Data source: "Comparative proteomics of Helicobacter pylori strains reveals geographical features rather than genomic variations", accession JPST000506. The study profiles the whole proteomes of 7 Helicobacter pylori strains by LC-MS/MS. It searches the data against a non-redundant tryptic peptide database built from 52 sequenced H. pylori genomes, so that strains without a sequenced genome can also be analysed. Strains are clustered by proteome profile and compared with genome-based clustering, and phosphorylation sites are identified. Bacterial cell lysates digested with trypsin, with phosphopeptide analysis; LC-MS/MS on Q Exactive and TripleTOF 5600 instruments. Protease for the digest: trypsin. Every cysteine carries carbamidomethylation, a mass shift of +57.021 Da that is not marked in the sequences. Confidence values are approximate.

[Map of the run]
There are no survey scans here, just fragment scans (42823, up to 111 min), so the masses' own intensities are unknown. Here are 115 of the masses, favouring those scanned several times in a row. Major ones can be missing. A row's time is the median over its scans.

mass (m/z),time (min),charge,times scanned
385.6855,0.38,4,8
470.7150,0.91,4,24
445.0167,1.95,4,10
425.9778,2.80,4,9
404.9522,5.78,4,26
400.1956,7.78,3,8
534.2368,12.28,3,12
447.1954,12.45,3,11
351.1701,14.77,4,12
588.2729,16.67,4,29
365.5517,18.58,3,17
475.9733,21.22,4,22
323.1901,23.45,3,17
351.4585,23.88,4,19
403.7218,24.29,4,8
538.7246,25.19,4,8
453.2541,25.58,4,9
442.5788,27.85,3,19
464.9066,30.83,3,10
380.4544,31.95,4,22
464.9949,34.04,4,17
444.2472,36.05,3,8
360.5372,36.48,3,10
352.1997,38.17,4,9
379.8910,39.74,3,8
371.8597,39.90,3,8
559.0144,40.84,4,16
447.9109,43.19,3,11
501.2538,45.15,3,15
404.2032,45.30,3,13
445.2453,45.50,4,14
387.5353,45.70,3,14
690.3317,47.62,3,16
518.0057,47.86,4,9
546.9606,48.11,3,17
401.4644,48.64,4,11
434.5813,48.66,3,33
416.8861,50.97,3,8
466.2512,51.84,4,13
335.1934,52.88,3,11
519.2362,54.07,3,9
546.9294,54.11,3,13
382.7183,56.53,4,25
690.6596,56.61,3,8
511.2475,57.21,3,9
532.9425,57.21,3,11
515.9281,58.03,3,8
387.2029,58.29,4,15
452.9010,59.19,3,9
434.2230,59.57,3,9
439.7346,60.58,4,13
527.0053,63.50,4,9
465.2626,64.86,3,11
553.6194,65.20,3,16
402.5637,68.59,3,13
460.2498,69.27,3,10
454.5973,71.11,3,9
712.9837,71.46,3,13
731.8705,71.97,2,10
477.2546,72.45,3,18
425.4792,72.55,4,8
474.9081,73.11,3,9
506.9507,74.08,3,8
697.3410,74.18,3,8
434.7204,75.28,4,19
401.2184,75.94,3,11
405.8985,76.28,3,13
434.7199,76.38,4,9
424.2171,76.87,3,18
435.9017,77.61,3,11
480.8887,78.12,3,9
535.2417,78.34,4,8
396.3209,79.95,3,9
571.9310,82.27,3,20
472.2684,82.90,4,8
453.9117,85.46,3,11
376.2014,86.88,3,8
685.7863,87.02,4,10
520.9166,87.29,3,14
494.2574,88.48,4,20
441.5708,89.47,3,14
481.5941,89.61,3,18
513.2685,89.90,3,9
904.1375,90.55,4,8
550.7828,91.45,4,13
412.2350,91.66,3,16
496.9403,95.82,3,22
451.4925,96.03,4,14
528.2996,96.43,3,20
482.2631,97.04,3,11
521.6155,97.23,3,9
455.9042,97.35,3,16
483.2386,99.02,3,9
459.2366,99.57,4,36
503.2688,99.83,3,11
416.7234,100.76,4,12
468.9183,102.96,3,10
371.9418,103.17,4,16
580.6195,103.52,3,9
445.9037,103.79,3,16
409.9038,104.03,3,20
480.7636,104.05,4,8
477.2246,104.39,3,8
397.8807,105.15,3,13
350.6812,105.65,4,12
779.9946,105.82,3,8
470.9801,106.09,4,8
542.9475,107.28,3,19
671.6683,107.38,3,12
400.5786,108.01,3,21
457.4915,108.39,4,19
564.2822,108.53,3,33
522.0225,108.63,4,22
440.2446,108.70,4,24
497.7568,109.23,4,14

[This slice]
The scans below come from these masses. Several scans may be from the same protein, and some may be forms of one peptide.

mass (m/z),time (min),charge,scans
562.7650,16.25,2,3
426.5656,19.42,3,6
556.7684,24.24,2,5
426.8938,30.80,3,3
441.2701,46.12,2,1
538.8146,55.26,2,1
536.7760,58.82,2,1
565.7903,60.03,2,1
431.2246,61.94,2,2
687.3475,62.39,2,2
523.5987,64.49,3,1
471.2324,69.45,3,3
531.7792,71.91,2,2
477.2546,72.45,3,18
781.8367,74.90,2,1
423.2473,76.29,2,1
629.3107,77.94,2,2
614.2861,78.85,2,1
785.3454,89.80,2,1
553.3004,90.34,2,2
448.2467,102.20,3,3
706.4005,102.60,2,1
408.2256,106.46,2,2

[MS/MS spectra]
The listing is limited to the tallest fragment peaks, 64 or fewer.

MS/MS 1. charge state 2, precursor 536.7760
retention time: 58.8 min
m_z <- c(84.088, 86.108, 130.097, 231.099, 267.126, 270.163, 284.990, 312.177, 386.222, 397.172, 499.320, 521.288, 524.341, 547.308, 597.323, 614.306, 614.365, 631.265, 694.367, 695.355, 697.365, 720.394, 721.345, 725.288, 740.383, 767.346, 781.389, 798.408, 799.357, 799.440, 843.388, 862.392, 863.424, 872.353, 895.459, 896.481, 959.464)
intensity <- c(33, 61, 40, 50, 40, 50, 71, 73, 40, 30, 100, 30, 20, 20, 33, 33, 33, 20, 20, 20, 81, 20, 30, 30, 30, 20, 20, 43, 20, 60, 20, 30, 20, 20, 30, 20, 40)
Ion assignments: nothing assigned
First choice: not identified

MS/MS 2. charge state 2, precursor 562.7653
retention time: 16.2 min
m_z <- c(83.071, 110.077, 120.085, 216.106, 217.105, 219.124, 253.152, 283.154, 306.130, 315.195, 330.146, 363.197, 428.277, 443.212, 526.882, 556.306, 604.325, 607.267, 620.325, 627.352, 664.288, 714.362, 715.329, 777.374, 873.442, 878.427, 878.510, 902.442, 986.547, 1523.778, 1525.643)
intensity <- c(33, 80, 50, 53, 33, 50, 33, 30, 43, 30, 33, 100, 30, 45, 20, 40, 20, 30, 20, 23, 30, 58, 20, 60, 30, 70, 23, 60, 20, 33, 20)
Ion assignments:
ion	m/z
y3 +TSR	363.197
y5 +ED	607.267
y6 +G	664.288
y7 +L	777.374
y8 +T	878.427
b3-H2O	330.146
First choice: M(+15.99)VTLGEDTSR (prob. 0.99)

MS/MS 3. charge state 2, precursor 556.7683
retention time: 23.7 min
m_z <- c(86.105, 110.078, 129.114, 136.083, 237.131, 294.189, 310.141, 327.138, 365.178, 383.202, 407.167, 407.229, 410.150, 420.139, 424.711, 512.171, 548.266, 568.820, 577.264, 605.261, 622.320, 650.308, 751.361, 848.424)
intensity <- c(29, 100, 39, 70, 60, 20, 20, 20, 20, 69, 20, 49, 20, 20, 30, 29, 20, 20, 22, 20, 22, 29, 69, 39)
Ion assignments:
ion	m/z
y3 +YPK	407.229
y5 +EN	650.308
y6 +T	751.361
y7 +P	848.424
y7²⁺	424.711
First choice: YTPTENYPK (prob. 0.99)

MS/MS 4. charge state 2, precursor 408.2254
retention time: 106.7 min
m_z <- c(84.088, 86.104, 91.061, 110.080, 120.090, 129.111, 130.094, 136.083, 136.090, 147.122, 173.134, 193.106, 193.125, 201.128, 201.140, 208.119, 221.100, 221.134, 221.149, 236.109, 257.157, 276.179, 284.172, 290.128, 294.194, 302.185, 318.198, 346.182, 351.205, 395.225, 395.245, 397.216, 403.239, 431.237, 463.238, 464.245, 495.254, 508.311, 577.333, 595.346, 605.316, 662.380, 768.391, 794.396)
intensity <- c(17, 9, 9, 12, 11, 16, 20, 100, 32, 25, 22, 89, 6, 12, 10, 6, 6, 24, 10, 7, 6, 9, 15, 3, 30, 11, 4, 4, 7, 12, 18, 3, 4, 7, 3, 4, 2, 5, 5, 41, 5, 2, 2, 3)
Ion assignments:
ion	m/z
y3 +TFK	395.225
y4 +I	508.311
y5 +S	595.346
y5-H2O	577.333
First choice: GYSITFK (prob. 0.90)

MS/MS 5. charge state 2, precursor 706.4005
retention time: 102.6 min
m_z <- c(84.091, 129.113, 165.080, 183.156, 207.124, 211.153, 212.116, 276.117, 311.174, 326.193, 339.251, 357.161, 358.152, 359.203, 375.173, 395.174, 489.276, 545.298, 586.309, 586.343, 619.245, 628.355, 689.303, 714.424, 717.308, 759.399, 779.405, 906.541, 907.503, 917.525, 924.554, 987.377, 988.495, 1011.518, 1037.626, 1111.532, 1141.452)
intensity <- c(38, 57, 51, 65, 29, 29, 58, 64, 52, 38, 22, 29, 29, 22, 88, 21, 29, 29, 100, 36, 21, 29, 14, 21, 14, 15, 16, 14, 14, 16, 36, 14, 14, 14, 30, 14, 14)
Ion assignments:
ion	m/z
y4	489.276
y5 +P	586.309
y6 +K	714.424
y8 +PL	924.554
y9 +I	1037.626
b3 +M(+15.99)QV	375.173
y8-H2O	906.541
b3-CH4SO	311.174
b3-H2O	357.161
First choice: M(+15.99)QVIPLKPLDNK (prob. 0.90)

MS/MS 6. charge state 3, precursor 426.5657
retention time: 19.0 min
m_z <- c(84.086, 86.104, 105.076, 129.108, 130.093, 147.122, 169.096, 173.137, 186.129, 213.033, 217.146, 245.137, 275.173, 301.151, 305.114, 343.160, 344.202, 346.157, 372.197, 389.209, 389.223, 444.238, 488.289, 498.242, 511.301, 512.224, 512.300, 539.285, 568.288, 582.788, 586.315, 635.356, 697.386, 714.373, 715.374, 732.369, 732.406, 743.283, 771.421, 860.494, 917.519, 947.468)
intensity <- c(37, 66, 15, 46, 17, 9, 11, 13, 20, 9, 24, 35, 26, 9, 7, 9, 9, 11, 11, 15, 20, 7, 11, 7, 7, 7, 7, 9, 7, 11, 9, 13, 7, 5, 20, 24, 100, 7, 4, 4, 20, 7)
Ion assignments:
ion	m/z
y3 +GAK	275.173
y4 +N	389.209
y5 +V	488.289
y6 +F	635.356
y7 +P	732.406
y8 +K	860.494
y9 +G	917.519
y10²⁺ +C	539.285
y11²⁺ +S	582.788
y7-NH3	715.374
CGK internal	346.157
First choice: LSCGKPFVNGAK (prob. 0.99)

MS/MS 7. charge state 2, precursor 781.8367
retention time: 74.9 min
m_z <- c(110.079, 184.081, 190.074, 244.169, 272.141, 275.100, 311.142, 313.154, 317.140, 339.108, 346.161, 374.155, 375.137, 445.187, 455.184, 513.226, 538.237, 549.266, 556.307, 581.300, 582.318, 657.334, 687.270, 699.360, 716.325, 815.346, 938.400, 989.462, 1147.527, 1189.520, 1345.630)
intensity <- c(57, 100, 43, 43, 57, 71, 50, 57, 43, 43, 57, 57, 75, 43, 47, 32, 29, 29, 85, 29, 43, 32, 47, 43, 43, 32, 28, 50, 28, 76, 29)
Ion assignments:
ion	m/z
y2 +PK	244.169
y5 +PTN	556.307
y6 +C	716.325
y10	1189.520
y12 +GV	1345.630
b4	374.155
First choice: GCGVCVDVCPTNPK (prob. 0.90)

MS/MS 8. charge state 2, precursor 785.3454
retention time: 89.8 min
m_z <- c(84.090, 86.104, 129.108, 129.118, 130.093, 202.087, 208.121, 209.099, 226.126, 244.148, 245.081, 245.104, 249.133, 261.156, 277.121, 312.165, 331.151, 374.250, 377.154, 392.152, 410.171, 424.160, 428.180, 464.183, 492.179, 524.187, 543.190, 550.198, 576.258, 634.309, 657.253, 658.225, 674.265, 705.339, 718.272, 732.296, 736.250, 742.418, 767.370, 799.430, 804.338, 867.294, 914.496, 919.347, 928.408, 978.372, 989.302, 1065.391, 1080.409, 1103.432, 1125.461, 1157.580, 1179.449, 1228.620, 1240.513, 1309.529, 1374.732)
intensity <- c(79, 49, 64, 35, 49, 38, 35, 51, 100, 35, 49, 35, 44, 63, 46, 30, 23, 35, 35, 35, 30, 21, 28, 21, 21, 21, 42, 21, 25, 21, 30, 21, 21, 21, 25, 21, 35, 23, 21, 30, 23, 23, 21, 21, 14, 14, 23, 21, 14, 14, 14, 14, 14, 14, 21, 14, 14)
Ion assignments:
ion	m/z
y2 +NK	261.156
y5 +EMI	634.309
y9	1125.461
y10 +D	1240.513
b6	674.265
b9 +FDE	1065.391
b11 +MI	1309.529
b3-H2O	312.165
b4-NH3	428.180
b6-NH3	657.253
b8-NH3	919.347
b10-NH3	1179.449
First choice: SNKDDNFDEMINK (prob. 0.90)

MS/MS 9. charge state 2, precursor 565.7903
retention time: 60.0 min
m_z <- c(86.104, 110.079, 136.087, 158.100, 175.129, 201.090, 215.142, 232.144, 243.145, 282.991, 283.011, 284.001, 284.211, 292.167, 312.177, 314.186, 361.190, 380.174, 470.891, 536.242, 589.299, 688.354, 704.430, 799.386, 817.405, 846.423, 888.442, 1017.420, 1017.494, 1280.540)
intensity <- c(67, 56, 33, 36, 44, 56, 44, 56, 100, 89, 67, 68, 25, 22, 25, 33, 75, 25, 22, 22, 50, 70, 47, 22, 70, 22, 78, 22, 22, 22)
Ion assignments:
ion	m/z
y2 +GR	232.144
y3 +E	361.190
y5 +IN(+0.98)	589.299
y6 +V	688.354
y7 +E	817.405
y8 +A	888.442
y9 +E	1017.494
y7-H2O	799.386
a2	215.142
First choice: IEAEVIN(+0.98)EGR (prob. 0.98)

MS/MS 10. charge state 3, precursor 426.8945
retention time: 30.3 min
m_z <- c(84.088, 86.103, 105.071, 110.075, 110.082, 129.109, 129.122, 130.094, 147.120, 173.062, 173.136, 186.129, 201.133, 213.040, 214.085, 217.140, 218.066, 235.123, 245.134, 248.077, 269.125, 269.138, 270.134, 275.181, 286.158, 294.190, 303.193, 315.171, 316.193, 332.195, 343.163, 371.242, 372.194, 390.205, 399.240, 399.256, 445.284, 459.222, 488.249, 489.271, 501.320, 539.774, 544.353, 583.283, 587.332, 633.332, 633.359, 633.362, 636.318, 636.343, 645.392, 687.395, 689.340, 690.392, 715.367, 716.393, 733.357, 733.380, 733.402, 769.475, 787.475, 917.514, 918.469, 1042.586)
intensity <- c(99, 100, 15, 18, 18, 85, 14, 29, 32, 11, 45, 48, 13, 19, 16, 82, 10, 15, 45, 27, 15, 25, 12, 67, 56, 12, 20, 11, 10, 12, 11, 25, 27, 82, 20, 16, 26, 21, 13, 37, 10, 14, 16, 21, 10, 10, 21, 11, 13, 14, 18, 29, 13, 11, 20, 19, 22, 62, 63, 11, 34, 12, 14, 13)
Compared with scan 6, this peptide measures about 0.99 Da heavier. Shifted by that mass, divided by the ion's charge: scan 6's y4 to 390.205, y5 to 489.271, y6 to 636.343, y7 to 733.380, y10²⁺ to 539.774.
Ion assignments:
ion	m/z
y4	390.205
y5 +V	489.271
y5²⁺	245.134
y6 +F	636.343
y7 +P	733.380
y10²⁺ +CGK	539.774
y11²⁺ +S	583.283
First choice: LSCGKPFVN(+0.98)GAK (prob. 0.95)

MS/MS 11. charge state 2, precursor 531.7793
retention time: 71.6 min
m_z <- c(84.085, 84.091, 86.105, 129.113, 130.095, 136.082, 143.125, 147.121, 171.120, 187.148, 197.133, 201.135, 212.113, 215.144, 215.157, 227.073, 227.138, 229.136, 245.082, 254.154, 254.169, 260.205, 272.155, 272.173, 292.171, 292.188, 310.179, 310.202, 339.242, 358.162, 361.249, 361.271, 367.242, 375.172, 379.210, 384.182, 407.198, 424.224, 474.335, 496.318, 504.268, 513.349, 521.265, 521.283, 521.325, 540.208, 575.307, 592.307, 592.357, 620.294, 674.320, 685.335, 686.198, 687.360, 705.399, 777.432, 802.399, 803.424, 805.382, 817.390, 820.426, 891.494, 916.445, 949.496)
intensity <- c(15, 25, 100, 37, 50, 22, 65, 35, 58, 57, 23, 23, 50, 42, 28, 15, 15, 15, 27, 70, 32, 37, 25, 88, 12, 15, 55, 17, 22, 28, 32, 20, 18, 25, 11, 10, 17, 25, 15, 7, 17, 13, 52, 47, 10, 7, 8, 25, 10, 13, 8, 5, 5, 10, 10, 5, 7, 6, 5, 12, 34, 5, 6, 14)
Ion assignments:
ion	m/z
y2 +YK	310.179
y3 +N	424.224
y4 +P	521.265
y5 +A	592.307
y6 +L	705.399
y7 +D	820.426
b3 +LED	358.162
b8	916.445
y3-NH3	407.198
y7-H2O	802.399
a2	215.144
First choice: LEDLAPNYK (prob. 0.99)

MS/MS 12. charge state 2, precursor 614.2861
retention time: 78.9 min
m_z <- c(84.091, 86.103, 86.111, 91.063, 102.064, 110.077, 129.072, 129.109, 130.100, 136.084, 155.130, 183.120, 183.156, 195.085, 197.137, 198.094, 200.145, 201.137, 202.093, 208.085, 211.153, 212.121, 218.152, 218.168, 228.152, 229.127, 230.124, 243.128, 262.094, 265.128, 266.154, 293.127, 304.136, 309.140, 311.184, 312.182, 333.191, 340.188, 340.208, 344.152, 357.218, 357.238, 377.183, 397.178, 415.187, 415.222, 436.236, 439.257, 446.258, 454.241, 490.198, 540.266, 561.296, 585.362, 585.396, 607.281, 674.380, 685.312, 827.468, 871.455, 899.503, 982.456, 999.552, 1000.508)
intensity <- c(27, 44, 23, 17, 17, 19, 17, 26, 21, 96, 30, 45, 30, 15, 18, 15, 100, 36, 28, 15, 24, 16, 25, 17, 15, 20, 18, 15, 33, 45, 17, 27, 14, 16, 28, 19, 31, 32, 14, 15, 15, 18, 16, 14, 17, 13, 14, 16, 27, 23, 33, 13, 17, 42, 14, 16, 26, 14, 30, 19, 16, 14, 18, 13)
Ion assignments:
ion	m/z
y2 +AK	218.152
y4 +LD	446.258
y5 +D	561.296
y6 +L	674.380
y8-CH4SO	871.455
First choice: YENM(+15.99)LDLDAK (prob. 0.90)

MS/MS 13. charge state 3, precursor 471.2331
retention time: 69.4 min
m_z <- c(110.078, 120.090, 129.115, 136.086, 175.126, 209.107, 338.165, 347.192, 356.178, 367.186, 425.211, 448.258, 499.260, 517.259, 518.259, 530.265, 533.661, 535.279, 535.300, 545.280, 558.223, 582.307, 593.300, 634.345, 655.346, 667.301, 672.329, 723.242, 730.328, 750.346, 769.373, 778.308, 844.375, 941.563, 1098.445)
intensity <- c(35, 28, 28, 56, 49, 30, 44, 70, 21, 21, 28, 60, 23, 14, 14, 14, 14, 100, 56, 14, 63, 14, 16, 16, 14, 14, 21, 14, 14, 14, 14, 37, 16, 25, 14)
Ion assignments:
ion	m/z
y4	448.258
y5 +S	535.279
y6 +V	634.345
b2 +HA	209.107
b3 +F	356.178
b5 +SD	558.223
b7 +YG	778.308
y5-H2O	517.259
y5-NH3	518.259
b3-H2O	338.165
First choice: HAFSDYGVSTATR (prob. 0.99)

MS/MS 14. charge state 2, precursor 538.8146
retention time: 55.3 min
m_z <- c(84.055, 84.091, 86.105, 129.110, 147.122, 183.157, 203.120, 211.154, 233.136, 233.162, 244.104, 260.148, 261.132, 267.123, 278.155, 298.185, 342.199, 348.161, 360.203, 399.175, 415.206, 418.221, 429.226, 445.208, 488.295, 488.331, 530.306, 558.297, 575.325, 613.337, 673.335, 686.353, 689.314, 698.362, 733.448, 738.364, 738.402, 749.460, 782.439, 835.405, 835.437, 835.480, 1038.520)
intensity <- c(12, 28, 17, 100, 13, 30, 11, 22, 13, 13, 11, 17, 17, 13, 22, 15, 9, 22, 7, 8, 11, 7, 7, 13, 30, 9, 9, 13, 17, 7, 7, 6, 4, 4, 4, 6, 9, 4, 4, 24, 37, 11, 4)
Ion assignments:
ion	m/z
y2 +MK	278.155
y4 +PI	488.295
y5 +S	575.325
y7 +PY	835.437
y7²⁺	418.221
y5-NH3	558.297
b7-NH3	782.439
prec-NH3²⁺	530.306
PYSP internal	445.208
First choice: IKPYSPIMK (prob. 0.98)

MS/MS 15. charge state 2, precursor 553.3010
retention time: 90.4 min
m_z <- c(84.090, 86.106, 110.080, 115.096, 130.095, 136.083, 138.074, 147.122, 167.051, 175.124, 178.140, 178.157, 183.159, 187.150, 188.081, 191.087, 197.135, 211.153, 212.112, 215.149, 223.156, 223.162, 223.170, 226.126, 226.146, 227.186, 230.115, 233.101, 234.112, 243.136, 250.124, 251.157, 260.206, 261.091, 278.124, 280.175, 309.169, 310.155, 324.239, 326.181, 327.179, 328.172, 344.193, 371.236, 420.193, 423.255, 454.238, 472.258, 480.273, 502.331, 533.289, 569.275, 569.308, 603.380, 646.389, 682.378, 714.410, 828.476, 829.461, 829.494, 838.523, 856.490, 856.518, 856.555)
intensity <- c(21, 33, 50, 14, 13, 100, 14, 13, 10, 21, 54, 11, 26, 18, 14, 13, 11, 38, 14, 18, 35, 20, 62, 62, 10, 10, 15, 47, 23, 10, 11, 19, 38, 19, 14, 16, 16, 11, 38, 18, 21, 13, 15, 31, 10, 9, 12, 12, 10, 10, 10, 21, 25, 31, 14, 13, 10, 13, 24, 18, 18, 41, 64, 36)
Ion assignments:
ion	m/z
y4	502.331
y5 +T	603.380
y7 +PQ	828.476
y6-NH3	714.410
b2-NH3	261.091
First choice: YNPQTLEIK (prob. 0.90)

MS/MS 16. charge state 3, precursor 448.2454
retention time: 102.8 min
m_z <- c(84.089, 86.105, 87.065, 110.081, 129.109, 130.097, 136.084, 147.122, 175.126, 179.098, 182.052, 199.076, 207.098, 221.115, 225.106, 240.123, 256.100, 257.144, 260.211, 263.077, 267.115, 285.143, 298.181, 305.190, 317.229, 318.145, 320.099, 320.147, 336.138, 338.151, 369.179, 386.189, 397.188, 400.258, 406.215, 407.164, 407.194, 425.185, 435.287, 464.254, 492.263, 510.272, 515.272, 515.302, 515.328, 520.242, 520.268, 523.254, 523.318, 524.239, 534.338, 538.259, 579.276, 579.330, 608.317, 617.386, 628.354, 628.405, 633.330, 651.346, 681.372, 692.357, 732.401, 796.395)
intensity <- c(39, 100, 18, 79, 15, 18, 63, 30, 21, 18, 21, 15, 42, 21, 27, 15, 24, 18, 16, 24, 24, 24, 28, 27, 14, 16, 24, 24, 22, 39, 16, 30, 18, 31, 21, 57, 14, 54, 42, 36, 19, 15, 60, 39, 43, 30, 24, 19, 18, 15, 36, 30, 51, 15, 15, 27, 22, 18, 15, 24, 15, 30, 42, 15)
Ion assignments:
ion	m/z
y4	464.254
y5 +D	579.276
y6 +L	692.357
b3 +AEH	338.151
b4 +S	425.185
b5 +I	538.259
b6 +L	651.346
y4-CH4SO	400.258
b4-H2O	407.164
b5-H2O	520.242
b6-H2O	633.330
M(+15.99)GI internal	318.145
First choice: AEHSILLDM(+15.99)GIK (prob. 0.99)

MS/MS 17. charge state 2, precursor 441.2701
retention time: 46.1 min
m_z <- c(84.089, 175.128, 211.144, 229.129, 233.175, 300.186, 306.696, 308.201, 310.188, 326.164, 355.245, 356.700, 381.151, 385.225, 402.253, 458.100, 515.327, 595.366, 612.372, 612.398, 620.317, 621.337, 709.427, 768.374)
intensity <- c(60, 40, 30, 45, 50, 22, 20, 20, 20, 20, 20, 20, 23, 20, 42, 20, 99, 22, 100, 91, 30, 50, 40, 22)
Ion assignments:
ion	m/z
y3 +LNR	402.253
y4 +L	515.327
y5 +P	612.372
y5²⁺	306.696
y6 +P	709.427
y3-NH3	385.225
y5-NH3	595.366
First choice: TAPPLLNR (prob. 0.98)

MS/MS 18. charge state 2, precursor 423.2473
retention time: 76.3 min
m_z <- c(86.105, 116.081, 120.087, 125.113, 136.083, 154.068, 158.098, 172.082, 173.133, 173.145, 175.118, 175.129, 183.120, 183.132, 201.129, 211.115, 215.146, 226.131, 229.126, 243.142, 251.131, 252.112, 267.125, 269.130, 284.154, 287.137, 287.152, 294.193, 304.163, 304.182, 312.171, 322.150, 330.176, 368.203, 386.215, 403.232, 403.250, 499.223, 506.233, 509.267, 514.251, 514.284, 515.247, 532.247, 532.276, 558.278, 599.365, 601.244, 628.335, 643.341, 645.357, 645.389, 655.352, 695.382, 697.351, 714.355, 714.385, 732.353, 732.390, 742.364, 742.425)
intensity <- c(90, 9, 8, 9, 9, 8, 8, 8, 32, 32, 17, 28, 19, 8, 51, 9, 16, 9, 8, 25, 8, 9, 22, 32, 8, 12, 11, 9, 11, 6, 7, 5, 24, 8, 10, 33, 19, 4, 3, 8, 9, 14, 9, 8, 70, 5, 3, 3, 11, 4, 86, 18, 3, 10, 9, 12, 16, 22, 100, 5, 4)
Ion assignments:
ion	m/z
y1 +R	175.118
y2 +E	304.163
y3 +V	403.232
y4 +E	532.276
y5 +L	645.357
y6 +S	732.390
y2-NH3	287.137
y4-NH3	515.247
y5-NH3	628.335
y6-H2O	714.385
First choice: LSLEVER (prob. 0.98)

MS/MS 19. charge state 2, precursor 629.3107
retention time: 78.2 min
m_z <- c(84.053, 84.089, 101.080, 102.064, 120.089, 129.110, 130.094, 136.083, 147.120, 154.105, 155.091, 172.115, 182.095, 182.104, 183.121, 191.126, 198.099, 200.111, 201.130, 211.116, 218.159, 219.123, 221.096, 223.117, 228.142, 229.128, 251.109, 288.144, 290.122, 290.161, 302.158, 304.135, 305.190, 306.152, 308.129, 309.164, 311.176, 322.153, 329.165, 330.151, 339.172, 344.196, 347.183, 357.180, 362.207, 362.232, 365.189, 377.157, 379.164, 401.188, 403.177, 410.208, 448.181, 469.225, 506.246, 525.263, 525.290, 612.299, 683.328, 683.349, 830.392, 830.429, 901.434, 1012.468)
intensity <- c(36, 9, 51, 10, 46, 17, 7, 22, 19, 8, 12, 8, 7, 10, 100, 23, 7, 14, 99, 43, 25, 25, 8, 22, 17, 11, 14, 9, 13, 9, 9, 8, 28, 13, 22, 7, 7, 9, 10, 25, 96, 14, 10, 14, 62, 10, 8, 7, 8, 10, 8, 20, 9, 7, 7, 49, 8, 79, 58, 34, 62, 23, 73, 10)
Ion assignments:
ion	m/z
y4	362.207
y5 +Y	525.263
y6 +S	612.299
y7 +A	683.328
y8 +F	830.392
y9 +A	901.434
b3 +EVQ	357.180
y4-H2O	344.196
y10-NH3	1012.468
y10-H2O²⁺	506.246
b3-H2O	339.172
b4-H2O	410.208
First choice: EVQAFASYGSAK (prob. 0.99)

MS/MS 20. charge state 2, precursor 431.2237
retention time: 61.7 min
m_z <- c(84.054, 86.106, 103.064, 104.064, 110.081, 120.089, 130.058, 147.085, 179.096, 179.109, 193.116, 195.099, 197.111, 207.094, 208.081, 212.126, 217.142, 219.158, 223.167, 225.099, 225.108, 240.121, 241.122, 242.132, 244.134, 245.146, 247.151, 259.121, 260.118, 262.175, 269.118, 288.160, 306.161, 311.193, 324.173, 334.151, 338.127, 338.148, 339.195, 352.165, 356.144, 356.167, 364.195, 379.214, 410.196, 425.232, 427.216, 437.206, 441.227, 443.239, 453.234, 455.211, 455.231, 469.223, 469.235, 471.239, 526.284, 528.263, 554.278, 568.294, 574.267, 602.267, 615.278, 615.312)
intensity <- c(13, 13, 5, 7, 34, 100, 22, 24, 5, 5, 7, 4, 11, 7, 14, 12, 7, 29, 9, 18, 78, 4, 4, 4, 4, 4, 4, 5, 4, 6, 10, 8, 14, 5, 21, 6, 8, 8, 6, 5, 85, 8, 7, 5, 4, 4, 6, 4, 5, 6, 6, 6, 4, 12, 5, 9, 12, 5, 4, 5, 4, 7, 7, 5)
Ion assignments:
ion	m/z
y4	528.263
b4	471.239
b5 +M	602.267
a4	443.239
First choice: FVSHMLQ (prob. 0.90)

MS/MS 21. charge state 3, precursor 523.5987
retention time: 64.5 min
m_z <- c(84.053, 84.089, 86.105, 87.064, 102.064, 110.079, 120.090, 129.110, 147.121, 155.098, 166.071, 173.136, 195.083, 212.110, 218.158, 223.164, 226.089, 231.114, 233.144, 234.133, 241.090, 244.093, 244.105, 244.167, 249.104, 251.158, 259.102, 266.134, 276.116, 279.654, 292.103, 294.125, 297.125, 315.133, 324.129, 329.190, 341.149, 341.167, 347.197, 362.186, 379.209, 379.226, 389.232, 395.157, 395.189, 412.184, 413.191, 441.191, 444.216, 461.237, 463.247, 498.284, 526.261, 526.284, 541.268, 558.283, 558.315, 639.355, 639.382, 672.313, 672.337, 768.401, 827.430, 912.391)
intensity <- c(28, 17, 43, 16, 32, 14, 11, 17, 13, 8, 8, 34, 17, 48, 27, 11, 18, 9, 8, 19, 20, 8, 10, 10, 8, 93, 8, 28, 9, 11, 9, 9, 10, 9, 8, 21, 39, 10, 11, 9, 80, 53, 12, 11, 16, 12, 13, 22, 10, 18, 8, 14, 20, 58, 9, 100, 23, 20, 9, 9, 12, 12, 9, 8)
Ion assignments:
ion	m/z
y3 +EAK	347.197
y4 +N	461.237
y5 +P	558.283
y6 +N	672.337
b3 +IHQ	379.209
b4 +F	526.284
b5 +L	639.355
b6 +E	768.401
y4-NH3	444.216
y5-NH3	541.268
y8-H2O	912.391
b2-H2O	233.144
b3-NH3	362.186
a4	498.284
NEA internal	315.133
PNEA internal	412.184
HQF internal	413.191
First choice: IHQFLEENPNEAK (prob. 0.99)

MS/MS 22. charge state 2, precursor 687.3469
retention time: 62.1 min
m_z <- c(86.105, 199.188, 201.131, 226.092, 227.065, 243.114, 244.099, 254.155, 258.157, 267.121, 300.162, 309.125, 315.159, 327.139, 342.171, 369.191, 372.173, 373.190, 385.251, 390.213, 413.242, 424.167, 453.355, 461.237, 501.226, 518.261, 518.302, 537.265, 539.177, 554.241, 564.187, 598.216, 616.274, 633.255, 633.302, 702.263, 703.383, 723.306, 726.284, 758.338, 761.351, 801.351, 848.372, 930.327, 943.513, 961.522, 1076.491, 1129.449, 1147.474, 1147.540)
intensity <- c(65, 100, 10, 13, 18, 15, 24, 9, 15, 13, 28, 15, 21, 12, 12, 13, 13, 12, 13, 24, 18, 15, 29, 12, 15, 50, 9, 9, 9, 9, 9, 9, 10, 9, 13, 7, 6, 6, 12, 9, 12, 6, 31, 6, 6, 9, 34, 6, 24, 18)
Ion assignments:
ion	m/z
y4	461.237
y5 +G	518.261
y7 +QD	761.351
y8 +S	848.372
y10 +DL	1076.491
y11 +A	1147.540
b4	413.242
y5-NH3	501.226
y7-H2O²⁺	372.173
First choice: IIADLSQDGANEK (prob. 0.99)

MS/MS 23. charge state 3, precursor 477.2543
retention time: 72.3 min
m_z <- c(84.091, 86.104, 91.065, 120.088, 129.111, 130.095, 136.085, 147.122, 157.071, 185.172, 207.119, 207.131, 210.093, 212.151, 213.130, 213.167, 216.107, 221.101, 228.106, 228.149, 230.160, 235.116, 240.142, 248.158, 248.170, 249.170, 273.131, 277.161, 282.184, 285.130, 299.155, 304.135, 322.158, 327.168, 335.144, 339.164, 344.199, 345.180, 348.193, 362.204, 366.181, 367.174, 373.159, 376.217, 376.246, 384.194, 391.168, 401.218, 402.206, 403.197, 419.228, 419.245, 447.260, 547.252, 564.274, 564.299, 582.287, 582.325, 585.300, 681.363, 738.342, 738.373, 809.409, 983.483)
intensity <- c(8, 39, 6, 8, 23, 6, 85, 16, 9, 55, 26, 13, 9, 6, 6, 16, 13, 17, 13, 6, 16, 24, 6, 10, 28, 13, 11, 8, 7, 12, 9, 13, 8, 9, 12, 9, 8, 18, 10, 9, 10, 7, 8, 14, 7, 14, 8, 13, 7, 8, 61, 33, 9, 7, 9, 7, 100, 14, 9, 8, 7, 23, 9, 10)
Ion assignments:
ion	m/z
y2 +TK	248.158
y3 +N	362.204
y4 +G	419.228
y5 +Y	582.287
y6 +V	681.363
y7 +G	738.373
y8 +A	809.409
y10 +SS	983.483
b3 +VIY	376.217
b4 +A	447.260
y3-H2O	344.199
y3-NH3	345.180
y4-H2O	401.218
y4-NH3	402.206
y5-H2O	564.274
IYA internal	348.193
First choice: VIYASSAGVYGNTK (prob. 0.99)

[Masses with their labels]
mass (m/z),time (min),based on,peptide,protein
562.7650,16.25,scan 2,M(+15.99)VTLGEDTSR,ygiC
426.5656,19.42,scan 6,LSCGKPFVNGAK,rplU
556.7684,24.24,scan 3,YTPTENYPK,gdhA
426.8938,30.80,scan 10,LSCGKPFVN(+0.98)GAK,rplU
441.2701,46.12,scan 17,TAPPLLNR,R.Pab1 family restriction endonuclease (A0A7K1P137)
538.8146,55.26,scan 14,IKPYSPIMK,DUF3971 domain-containing protein (A0A7K1P0Y6)
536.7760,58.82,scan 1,unassigned,-
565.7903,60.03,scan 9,IEAEVIN(+0.98)EGR,rplU
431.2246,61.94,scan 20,FVSHMLQ,ygiC
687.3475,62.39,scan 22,IIADLSQDGANEK,Oxidoreductase (A0A1A9HB94)
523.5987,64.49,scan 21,IHQFLEENPNEAK,gyrB
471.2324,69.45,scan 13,HAFSDYGVSTATR,R.Pab1 family restriction endonuclease (A0A7K1P137)
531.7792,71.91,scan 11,LEDLAPNYK,queE
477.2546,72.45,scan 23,VIYASSAGVYGNTK,rfaD
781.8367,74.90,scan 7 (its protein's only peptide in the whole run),GCGVCVDVCPTNPK,4Fe-4S binding protein (A0AAE7TRJ9) (rests on one peptide)
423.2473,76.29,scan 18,LSLEVER,DUF3971 domain-containing protein (A0A7K1P0Y6)
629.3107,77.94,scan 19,EVQAFASYGSAK,porG
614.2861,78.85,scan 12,YENM(+15.99)LDLDAK,DUF3971 domain-containing protein (A0A7K1P0Y6)
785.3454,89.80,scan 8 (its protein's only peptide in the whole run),SNKDDNFDEMINK,cagN (rests on one peptide)
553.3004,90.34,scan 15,YNPQTLEIK,uvrA
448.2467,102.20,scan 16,AEHSILLDM(+15.99)GIK,Aminopeptidase P family protein (A0AAE7P767)
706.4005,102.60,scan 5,M(+15.99)QVIPLKPLDNK,ygiC
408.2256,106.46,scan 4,GYSITFK,Oxidoreductase (A0A1A9HB94)

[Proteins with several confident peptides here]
- Scans 2, 5 and 20: 3 peptides of Acid--amine ligase YgiC (ygiC, A0AAD1G4H9). These scans cover residues 1-12, 159-168 and 384-390 of its 390 residues.
- Scans 4 and 22: 2 peptides of Oxidoreductase (AA973_04290, A0A1A9HB94). These scans cover residues 267-273 and 385-397 of its 410 residues.
- Scans 6, 9 and 10: 2 peptides of Large ribosomal subunit protein bL21 (rplU, P56046). These scans cover residues 48-69 of its 104 residues.
- Scans 12, 14 and 18: 3 peptides of DUF3971 domain-containing protein (F7218_05790, A0A7K1P0Y6). These scans cover residues 59-65, 428-437 and 574-582 of its 977 residues.
- Scans 13 and 17: 2 peptides of R.Pab1 family restriction endonuclease (F7218_06130, A0A7K1P137). These scans cover residues 32-44 and 196-203 of its 251 residues.